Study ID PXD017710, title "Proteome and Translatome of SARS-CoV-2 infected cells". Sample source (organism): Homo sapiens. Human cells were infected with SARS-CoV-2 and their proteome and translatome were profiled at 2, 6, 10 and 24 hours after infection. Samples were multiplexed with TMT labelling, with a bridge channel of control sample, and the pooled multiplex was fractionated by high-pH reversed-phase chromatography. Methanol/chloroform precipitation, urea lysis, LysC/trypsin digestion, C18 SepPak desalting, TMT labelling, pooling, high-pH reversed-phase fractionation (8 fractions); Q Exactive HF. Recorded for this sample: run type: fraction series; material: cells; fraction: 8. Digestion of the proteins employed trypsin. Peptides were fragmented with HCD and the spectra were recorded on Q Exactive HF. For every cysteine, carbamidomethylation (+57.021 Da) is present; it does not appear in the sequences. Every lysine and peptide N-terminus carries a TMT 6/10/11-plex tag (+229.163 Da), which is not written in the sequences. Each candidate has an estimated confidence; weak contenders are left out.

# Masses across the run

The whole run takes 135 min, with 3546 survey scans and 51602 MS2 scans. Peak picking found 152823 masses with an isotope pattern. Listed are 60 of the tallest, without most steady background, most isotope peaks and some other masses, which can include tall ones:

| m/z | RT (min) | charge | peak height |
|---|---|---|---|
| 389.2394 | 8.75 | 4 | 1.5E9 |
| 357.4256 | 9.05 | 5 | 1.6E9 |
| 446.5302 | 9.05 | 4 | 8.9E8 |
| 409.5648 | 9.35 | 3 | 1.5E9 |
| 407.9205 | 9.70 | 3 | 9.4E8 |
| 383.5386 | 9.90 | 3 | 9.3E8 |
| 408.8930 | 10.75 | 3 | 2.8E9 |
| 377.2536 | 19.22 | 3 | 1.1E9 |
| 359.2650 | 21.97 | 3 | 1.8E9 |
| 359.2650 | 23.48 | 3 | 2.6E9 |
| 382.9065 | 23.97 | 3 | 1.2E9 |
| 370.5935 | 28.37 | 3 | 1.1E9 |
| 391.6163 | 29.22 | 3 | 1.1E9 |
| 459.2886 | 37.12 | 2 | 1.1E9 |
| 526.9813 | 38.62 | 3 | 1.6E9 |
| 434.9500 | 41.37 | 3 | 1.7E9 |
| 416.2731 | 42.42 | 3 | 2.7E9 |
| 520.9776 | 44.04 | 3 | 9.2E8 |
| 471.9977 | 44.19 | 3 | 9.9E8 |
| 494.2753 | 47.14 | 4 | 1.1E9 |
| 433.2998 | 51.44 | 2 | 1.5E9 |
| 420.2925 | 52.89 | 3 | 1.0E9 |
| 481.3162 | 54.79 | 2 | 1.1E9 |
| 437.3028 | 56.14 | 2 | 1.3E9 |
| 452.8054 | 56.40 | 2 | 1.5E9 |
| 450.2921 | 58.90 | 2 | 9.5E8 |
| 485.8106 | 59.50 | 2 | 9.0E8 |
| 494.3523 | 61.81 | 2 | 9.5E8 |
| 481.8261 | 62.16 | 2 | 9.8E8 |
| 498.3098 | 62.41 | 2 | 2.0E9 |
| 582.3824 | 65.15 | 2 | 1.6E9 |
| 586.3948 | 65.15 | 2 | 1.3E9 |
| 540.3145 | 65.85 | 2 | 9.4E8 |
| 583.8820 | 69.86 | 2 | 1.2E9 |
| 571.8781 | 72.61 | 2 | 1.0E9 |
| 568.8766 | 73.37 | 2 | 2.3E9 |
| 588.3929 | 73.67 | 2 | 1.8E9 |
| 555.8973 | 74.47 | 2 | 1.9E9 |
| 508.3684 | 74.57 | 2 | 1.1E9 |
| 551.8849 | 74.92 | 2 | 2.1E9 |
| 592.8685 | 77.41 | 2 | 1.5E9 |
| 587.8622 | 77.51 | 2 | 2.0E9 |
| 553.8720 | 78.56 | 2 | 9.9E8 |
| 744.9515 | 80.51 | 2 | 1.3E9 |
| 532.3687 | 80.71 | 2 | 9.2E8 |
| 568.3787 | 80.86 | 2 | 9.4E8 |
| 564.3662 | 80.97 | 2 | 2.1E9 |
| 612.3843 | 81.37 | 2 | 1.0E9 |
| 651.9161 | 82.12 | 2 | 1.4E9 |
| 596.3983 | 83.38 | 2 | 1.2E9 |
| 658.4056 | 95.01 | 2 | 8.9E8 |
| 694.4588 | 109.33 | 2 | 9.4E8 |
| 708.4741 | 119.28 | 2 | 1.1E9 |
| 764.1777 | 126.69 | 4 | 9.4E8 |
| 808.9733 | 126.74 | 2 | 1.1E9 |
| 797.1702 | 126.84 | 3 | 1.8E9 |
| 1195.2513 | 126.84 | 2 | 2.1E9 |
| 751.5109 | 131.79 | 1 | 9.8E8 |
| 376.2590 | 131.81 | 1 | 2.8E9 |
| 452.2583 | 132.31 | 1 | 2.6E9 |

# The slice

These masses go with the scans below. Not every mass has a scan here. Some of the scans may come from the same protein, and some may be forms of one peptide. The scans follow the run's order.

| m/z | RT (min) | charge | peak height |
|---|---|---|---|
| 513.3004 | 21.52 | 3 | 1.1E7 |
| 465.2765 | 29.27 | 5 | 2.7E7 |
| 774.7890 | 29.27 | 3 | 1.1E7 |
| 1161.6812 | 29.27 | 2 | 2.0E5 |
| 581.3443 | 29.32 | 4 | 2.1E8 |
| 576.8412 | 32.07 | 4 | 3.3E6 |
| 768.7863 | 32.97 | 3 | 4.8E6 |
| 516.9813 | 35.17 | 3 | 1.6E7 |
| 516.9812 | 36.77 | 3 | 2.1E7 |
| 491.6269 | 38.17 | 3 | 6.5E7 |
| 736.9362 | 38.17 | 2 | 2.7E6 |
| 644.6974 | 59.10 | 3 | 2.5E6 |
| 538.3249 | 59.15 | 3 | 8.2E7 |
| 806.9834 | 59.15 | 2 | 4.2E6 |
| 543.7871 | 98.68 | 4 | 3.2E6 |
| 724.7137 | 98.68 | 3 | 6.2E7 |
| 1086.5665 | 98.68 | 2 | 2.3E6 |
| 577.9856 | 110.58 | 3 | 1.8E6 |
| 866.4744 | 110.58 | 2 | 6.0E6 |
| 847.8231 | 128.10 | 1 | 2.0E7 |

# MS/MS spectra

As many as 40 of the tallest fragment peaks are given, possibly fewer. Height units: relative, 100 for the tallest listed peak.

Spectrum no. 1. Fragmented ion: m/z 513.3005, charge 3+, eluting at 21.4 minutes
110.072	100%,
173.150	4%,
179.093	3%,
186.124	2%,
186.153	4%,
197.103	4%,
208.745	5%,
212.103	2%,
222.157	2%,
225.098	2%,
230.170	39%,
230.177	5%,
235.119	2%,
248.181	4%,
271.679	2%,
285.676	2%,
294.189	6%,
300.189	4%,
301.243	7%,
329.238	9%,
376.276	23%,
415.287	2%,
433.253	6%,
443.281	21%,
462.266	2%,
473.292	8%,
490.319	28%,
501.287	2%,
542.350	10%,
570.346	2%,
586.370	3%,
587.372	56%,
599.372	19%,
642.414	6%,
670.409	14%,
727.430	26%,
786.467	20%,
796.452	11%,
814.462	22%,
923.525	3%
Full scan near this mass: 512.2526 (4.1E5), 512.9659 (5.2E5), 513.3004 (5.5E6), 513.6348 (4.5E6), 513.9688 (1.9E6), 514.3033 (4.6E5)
Fragment assignments: 376.276 = y1; 490.319 = y2; 587.372 = y3; 294.189 = y3²⁺; 329.238 = b1; 443.281 = b2; 542.350 = b3; 599.372 = b4; 670.409 = b5; 727.430 = b6; 814.462 = b7; 473.292 = y2-NH3; 570.346 = y3-NH3; 285.676 = y3-NH3²⁺; 796.452 = b7-H2O; 301.243 = a1; 415.287 = a2; 642.414 = a5; 786.467 = a7; 197.103 = SH-CO internal; 212.103 = PN internal; 225.098 = SH internal; 235.119 = HP internal; 110.072 = immonium H; 230.170 = cleaved tag
Assignment: VNVGAGSHPNK, confident
Protein: Filamin-A (FLNA, P21333)

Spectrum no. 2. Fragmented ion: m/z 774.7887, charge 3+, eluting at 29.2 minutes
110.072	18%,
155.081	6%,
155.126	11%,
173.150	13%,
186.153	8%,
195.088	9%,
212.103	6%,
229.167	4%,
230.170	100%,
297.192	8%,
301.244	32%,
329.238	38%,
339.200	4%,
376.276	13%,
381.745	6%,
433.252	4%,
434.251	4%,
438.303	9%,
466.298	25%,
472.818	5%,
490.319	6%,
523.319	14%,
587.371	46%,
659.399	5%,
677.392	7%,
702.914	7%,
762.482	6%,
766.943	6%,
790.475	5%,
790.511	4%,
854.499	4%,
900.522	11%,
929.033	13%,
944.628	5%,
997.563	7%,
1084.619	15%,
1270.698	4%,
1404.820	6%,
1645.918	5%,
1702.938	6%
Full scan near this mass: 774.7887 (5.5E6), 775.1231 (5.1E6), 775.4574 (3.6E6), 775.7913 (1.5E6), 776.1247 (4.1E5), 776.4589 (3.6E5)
Fragment assignments: 376.276 = y1; 490.319 = y2; 587.371 = y3; 944.628 = y4; 472.818 = y4²⁺; 659.399 = y8²⁺; 1404.820 = y9; 702.914 = y9²⁺; 766.943 = y10²⁺; 900.522 = y13²⁺; 929.033 = y14²⁺; 997.563 = y15²⁺; 329.238 = b1; 466.298 = b2; 523.319 = b3; 677.392 = b5; 339.200 = b5²⁺; 790.475 = b6; 301.244 = a1; 438.303 = a2; 762.482 = a6; 155.081 = GP internal; 195.088 = HG internal; 212.103 = PN internal; 110.072 = immonium H; 230.170 = cleaved tag
Assignment: VHGPGIQSGTTNKPNK, confident
Protein: Filamin-A (FLNA, P21333)

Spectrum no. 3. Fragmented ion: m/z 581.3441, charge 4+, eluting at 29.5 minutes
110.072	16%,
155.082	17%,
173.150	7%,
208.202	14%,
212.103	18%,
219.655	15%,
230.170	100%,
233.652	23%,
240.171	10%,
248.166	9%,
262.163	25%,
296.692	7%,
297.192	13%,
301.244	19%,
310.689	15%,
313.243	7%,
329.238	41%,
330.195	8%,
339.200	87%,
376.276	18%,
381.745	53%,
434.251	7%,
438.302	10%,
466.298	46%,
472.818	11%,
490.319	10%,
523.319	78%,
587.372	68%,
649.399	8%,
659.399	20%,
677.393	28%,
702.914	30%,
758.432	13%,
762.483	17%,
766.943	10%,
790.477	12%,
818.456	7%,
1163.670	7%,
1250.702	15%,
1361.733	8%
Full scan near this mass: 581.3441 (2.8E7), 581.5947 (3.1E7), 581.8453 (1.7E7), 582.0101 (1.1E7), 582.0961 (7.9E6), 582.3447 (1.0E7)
The same neutral mass as scan 2, in a different charge state and at about the same time. The peaks in common include that scan's b6, y1, y2, y3, y4²⁺, y8²⁺, y9²⁺ and y10²⁺.
Fragment assignments: 376.276 = y1; 490.319 = y2; 587.372 = y3; 472.818 = y4²⁺; 659.399 = y8²⁺; 702.914 = y9²⁺; 766.943 = y10²⁺; 329.238 = b1; 466.298 = b2; 233.652 = b2²⁺; 523.319 = b3; 262.163 = b3²⁺; 310.689 = b4²⁺; 677.393 = b5; 339.200 = b5²⁺; 790.477 = b6; 758.432 = y10-NH3²⁺; 330.195 = b5-H2O²⁺; 301.244 = a1; 438.302 = a2; 649.399 = a5; 762.483 = a6; 155.082 = GP internal; 212.103 = PN internal; 110.072 = immonium H; 230.170 = cleaved tag
Assignment: VHGPGIQSGTTNKPNK, confident
Protein: Filamin-A (FLNA, P21333)

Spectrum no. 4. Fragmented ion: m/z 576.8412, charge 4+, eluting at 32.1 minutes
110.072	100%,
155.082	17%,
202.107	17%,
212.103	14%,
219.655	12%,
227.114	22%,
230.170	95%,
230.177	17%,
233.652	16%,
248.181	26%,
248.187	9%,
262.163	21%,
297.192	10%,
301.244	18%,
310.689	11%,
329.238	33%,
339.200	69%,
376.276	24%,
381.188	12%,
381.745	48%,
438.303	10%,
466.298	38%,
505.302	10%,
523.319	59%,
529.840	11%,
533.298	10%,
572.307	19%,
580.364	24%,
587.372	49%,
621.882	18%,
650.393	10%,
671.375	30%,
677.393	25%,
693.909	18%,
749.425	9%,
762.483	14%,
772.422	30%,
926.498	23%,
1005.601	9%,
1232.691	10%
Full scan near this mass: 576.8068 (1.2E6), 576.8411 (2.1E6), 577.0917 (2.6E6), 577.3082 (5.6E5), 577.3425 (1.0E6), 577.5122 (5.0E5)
Against scan 2, the neutral mass is about 18.01 Da lighter. Recurring here: that scan's b1, b2, b3, b5, b5²⁺, y1 and y3. Shifted by that mass, divided by the ion's charge: that scan's y8²⁺ to 650.393, y9²⁺ to 693.909.
Fragment assignments: 376.276 = y1; 587.372 = y3; 529.840 = y5²⁺; 580.364 = y6²⁺; 621.882 = y7²⁺; 650.393 = y8²⁺; 693.909 = y9²⁺; 329.238 = b1; 466.298 = b2; 233.652 = b2²⁺; 523.319 = b3; 262.163 = b3²⁺; 310.689 = b4²⁺; 677.393 = b5; 339.200 = b5²⁺; 749.425 = y10-NH3²⁺; 301.244 = a1; 438.303 = a2; 155.082 = GP internal; 212.103 = PN internal; 110.072 = immonium H; 230.170 = cleaved tag
Assignment: VHGPGIQSGT(-18.01)TNKPNK, likely; else VHGPGIQSGTT(-18.01)NKPNK, unlikely
The site of the modification is ambiguous.
Protein: Filamin-A (FLNA, P21333)

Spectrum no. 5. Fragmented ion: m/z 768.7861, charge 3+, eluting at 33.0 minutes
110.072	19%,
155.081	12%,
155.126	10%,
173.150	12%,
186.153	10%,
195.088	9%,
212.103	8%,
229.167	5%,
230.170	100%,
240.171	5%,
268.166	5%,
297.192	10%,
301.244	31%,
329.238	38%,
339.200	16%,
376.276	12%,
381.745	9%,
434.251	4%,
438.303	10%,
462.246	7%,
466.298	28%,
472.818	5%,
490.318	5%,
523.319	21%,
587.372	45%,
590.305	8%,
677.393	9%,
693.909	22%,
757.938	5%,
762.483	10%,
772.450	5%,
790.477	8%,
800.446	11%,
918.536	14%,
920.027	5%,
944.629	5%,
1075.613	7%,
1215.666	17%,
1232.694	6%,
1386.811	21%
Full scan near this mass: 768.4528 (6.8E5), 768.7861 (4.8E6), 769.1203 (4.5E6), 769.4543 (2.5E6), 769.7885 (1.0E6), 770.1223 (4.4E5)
Relative to scan 2, this peptide measures about 18.01 Da lighter. Recurring here: that scan's b5, b5²⁺, b6, y1, y2, y3, y4 and y4²⁺. Moved by the same mass, divided by the ion's charge: scan 2's y9 to 1386.811, y9²⁺ to 693.909, y10²⁺ to 757.938, y14²⁺ to 920.027.
Fragment assignments: 376.276 = y1; 490.318 = y2; 587.372 = y3; 944.629 = y4; 472.818 = y4²⁺; 1386.811 = y9; 693.909 = y9²⁺; 757.938 = y10²⁺; 920.027 = y14²⁺; 329.238 = b1; 466.298 = b2; 523.319 = b3; 677.393 = b5; 339.200 = b5²⁺; 790.477 = b6; 918.536 = b7; 301.244 = a1; 438.303 = a2; 762.483 = a6; 155.081 = GP internal; 195.088 = HG internal; 212.103 = PN internal; 268.166 = PGI internal; 110.072 = immonium H; 230.170 = cleaved tag
Assignment: VHGPGIQS(-18.01)GTTNKPNK, possible; else VHGPGIQSGT(-18.01)TNKPNK, unlikely; else VHGPGIQSGTT(-18.01)NKPNK, unlikely
The site of the modification is ambiguous.
Protein: Filamin-A (FLNA, P21333)

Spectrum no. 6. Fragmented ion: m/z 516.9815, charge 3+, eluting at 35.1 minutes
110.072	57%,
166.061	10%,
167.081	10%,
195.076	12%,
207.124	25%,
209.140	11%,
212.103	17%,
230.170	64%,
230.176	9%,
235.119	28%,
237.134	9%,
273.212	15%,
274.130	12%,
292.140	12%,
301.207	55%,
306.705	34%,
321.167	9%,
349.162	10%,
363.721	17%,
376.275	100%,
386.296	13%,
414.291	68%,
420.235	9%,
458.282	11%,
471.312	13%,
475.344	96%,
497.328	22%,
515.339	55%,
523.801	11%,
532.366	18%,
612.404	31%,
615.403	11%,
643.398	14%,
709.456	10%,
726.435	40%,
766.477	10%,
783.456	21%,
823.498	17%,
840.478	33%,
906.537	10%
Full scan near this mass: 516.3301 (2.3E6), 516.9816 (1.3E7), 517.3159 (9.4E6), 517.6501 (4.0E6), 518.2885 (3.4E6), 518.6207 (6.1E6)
Fragment assignments: 376.275 = y1; 475.344 = y2; 612.404 = y3; 306.705 = y3²⁺; 709.456 = y4; 766.477 = y5; 823.498 = y6; 906.537 = y7; 301.207 = b1; 414.291 = b2; 515.339 = b3; 643.398 = b4; 726.435 = b5; 783.456 = b6; 840.478 = b7; 497.328 = b3-H2O; 273.212 = a1; 386.296 = a2; 615.403 = a4; 207.124 = PH-CO internal; 209.140 = HV-CO internal; 212.103 = QT(-18.01) internal; 235.119 = PH internal; 237.134 = HV internal; 292.140 = GPH internal; 349.162 = GGPH internal; 110.072 = immonium H; 230.170 = cleaved tag
Assignment: ALTQT(-18.01)GGPHVK, probable
Protein: Filamin-A (FLNA, P21333)

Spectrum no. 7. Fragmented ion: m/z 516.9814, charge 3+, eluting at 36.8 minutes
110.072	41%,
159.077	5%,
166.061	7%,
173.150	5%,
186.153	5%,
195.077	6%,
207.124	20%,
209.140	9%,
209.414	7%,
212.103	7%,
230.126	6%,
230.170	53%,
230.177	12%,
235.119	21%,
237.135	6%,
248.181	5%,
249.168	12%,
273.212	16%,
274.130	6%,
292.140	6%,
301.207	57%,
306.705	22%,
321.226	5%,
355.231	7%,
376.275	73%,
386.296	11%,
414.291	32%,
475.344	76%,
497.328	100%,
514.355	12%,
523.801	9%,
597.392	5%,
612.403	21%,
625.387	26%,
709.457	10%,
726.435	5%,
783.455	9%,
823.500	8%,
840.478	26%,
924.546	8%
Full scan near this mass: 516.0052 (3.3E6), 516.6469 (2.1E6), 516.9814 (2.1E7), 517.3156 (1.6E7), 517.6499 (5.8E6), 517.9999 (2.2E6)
The same precursor as scan 6, but 2 min later. A modification may sit on another residue here, which would move the fragments between the two sites. Recurring here: scan 6's b6, b7, y1, y2, y3, y3²⁺, y4 and y6.
Fragment assignments: 376.275 = y1; 475.344 = y2; 612.403 = y3; 306.705 = y3²⁺; 709.457 = y4; 355.231 = y4²⁺; 823.500 = y6; 924.546 = y7; 301.207 = b1; 414.291 = b2; 497.328 = b3; 625.387 = b4; 726.435 = b5; 783.455 = b6; 840.478 = b7; 273.212 = a1; 386.296 = a2; 597.392 = a4; 159.077 = TG internal; 207.124 = PH-CO internal; 209.140 = HV-CO internal; 212.103 = T(-18.01)Q internal; 235.119 = PH internal; 237.135 = HV internal; 292.140 = GPH internal; 110.072 = immonium H; 230.170 = cleaved tag
Assignment: ALT(-18.01)QTGGPHVK, probable
Protein: Filamin-A (FLNA, P21333)

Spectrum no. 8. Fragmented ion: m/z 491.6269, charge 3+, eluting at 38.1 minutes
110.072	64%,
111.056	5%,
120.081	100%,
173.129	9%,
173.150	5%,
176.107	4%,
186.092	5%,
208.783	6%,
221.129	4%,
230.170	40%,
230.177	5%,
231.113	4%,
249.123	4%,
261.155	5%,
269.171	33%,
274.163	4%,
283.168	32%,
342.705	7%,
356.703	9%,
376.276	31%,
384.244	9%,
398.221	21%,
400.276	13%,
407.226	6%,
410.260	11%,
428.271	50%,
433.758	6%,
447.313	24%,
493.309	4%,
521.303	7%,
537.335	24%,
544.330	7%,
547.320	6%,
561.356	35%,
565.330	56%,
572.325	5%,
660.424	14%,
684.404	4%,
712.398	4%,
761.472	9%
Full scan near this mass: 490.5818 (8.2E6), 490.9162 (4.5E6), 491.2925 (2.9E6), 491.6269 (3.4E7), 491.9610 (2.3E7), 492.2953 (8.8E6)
Fragment assignments: 376.276 = y1; 447.313 = y2; 561.356 = y3; 660.424 = y4; 761.472 = y5; 428.271 = b2; 565.330 = b3; 283.168 = b3²⁺; 712.398 = b4; 356.703 = b4²⁺; 407.226 = b5²⁺; 544.330 = y3-NH3; 410.260 = b2-H2O; 547.320 = b3-H2O; 274.163 = b3-H2O²⁺; 398.221 = b5-H2O²⁺; 400.276 = a2; 537.335 = a3; 684.404 = a4; 221.129 = FT-CO internal; 231.113 = FT-H2O internal; 249.123 = FT internal; 110.072 = immonium H; 120.081 = immonium F; 230.170 = cleaved tag
Assignment: PTHFTVNAK, confident
Protein: Filamin-A (FLNA, P21333)

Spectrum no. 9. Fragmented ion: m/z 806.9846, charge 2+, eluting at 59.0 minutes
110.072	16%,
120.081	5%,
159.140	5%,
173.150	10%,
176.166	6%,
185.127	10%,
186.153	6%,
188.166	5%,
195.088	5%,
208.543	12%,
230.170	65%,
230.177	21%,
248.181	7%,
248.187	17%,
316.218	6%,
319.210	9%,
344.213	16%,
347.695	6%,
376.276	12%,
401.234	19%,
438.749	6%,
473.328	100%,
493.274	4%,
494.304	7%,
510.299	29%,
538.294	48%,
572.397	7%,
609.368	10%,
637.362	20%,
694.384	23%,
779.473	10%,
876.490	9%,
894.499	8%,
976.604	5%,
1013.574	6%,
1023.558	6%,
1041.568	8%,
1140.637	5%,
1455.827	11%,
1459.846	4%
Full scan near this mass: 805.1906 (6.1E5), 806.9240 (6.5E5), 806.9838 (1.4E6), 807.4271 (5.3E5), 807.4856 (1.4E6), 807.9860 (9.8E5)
Fragment assignments: 376.276 = y1; 473.328 = y2; 572.397 = y3; 976.604 = y7; 344.213 = b1; 401.234 = b2; 538.294 = b3; 637.362 = b4; 694.384 = b5; 347.695 = b5²⁺; 894.499 = b7; 1041.568 = b8; 1140.637 = b9; 876.490 = b7-H2O; 438.749 = b7-H2O²⁺; 1023.558 = b8-H2O; 316.218 = a1; 510.299 = a3; 609.368 = a4; 1013.574 = a8; 195.088 = GH internal; 110.072 = immonium H; 120.081 = immonium F; 230.170 = cleaved tag
Assignment: NGHVGISFVPK, confident
Protein: Filamin-A (FLNA, P21333)

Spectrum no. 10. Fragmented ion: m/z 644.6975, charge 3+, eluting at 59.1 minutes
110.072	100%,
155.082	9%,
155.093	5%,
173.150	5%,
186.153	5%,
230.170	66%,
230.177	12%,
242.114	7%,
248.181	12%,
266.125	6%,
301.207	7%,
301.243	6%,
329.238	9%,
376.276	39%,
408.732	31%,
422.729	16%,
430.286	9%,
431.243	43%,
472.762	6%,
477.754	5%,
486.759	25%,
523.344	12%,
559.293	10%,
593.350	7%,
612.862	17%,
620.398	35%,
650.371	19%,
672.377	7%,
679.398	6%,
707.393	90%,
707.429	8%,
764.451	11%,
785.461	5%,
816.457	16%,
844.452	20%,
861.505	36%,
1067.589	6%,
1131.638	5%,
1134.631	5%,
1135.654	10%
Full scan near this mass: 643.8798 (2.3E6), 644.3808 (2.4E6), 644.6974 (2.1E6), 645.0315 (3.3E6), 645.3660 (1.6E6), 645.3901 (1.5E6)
Fragment assignments: 376.276 = y1; 523.344 = y2; 620.398 = y3; 707.429 = y4; 764.451 = y5; 861.505 = y6; 329.238 = b1; 430.286 = b2; 593.350 = b3; 650.371 = b4; 707.393 = b5; 844.452 = b6; 422.729 = b6²⁺; 486.759 = b7²⁺; 477.754 = b7-H2O²⁺; 301.243 = a1; 679.398 = a5; 816.457 = a6; 155.082 = PG internal; 242.114 = PGS internal; 266.125 = HQ internal; 110.072 = immonium H; 230.170 = cleaved tag
Assignment: VTYGGHQVPGSPFK, confident
Protein: Filamin-A (FLNA, P21333)

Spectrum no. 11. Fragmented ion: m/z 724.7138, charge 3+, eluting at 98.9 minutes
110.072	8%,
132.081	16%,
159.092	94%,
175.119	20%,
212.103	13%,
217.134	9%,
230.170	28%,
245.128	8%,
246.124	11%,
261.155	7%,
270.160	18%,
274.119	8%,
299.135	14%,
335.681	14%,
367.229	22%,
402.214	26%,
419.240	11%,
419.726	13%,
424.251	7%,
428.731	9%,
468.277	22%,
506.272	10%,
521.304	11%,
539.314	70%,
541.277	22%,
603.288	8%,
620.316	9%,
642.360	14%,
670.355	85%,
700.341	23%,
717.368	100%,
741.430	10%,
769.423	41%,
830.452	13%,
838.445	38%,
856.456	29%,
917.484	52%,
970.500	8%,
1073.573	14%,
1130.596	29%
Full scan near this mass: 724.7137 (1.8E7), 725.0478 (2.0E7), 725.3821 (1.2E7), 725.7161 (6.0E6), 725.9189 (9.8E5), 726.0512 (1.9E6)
Fragment assignments: 175.119 = y1; 419.240 = y3; 506.272 = y4; 620.316 = y5; 717.368 = y6; 830.452 = y7; 917.484 = y8; 1073.573 = y10; 1130.596 = y11; 367.229 = b1; 468.277 = b2; 539.314 = b3; 270.160 = b3²⁺; 670.355 = b4; 335.681 = b4²⁺; 769.423 = b5; 856.456 = b6; 428.731 = b6²⁺; 402.214 = y3-NH3; 245.128 = y4-NH3²⁺; 603.288 = y5-NH3; 700.341 = y6-NH3; 521.304 = b3-H2O; 261.155 = b3-H2O²⁺; 838.445 = b6-H2O; 419.726 = b6-H2O²⁺; 541.277 = b8-H2O²⁺; 642.360 = a4; 741.430 = a5; 212.103 = PN internal; 246.124 = SW-CO internal; 274.119 = SW internal; 299.135 = PNS internal; 110.072 = immonium H; 159.092 = immonium W; 230.170 = cleaved tag
Assignment: HTAMVSWGGVSIPNSPFR, confident
Protein: Filamin-A (FLNA, P21333)

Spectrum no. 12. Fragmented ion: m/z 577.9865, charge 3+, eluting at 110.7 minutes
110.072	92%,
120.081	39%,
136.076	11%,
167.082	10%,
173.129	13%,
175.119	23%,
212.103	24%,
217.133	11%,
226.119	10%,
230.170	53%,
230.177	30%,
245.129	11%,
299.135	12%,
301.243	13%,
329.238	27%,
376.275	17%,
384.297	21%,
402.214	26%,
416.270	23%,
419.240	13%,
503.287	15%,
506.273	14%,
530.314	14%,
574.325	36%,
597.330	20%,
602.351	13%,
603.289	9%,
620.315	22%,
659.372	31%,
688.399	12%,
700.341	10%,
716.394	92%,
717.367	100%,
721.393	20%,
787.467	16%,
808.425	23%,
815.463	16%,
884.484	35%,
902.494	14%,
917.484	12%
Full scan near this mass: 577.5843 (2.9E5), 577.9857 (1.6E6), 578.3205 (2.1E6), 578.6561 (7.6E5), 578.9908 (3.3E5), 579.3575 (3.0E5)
Compared with scan 11, this peptide measures about 440.18 Da lighter. The peaks in common include scan 11's y1, y3, y4, y5, y6 and y8. Shifted by that mass: that scan's b5 to 329.238 (b1 here), b6 to 416.270 (b2 here).
Fragment assignments: 175.119 = y1; 419.240 = y3; 506.273 = y4; 620.315 = y5; 717.367 = y6; 917.484 = y8; 329.238 = b1; 416.270 = b2; 602.351 = b3; 659.372 = b4; 716.394 = b5; 815.463 = b6; 902.494 = b7; 402.214 = y3-NH3; 245.129 = y4-NH3²⁺; 603.289 = y5-NH3; 700.341 = y6-NH3; 884.484 = b7-H2O; 301.243 = a1; 688.399 = a5; 787.467 = a6; 212.103 = PN internal; 299.135 = PNS internal; 120.081 = immonium F; 230.170 = cleaved tag
Assignment: VSWGGVSIPNSPFR, confident
Protein: Filamin-A (FLNA, P21333)

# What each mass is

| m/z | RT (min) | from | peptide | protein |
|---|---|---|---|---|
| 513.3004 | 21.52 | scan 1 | VNVGAGSHPNK | FLNA |
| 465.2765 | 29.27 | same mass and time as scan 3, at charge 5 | VHGPGIQSGTTNKPNK | FLNA |
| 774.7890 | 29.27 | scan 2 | VHGPGIQSGTTNKPNK | FLNA |
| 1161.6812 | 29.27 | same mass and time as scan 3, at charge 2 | VHGPGIQSGTTNKPNK | FLNA |
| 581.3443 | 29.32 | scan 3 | VHGPGIQSGTTNKPNK | FLNA |
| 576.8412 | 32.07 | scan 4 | VHGPGIQSGT(-18.01)TNKPNK (site uncertain) | FLNA |
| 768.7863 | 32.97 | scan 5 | VHGPGIQS(-18.01)GTTNKPNK (site uncertain) | FLNA |
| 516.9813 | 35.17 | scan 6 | ALTQT(-18.01)GGPHVK | FLNA |
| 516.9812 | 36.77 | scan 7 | ALT(-18.01)QTGGPHVK | FLNA |
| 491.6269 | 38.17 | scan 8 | PTHFTVNAK | FLNA |
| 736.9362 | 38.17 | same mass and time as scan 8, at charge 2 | PTHFTVNAK | FLNA |
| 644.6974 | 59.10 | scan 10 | VTYGGHQVPGSPFK | FLNA |
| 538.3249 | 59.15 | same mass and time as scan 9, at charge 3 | NGHVGISFVPK | FLNA |
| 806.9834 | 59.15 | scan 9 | NGHVGISFVPK | FLNA |
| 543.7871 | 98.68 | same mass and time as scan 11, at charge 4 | HTAMVSWGGVSIPNSPFR | FLNA |
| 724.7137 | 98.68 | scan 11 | HTAMVSWGGVSIPNSPFR | FLNA |
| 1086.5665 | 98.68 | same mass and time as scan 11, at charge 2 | HTAMVSWGGVSIPNSPFR | FLNA |
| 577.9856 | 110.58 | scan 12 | VSWGGVSIPNSPFR | FLNA |
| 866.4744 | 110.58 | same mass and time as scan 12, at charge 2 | VSWGGVSIPNSPFR | FLNA |
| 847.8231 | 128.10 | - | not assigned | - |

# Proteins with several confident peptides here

- Scans 1, 2, 3, 4, 5, 6, 7, 8, 9, 10, 11 and 12: 8 peptides of Filamin-A (FLNA, P21333). These scans cover residues 743-771, 892-900, 1284-1294, 1360-1375, 1426-1439 and 2004-2014 of its 2647 residues.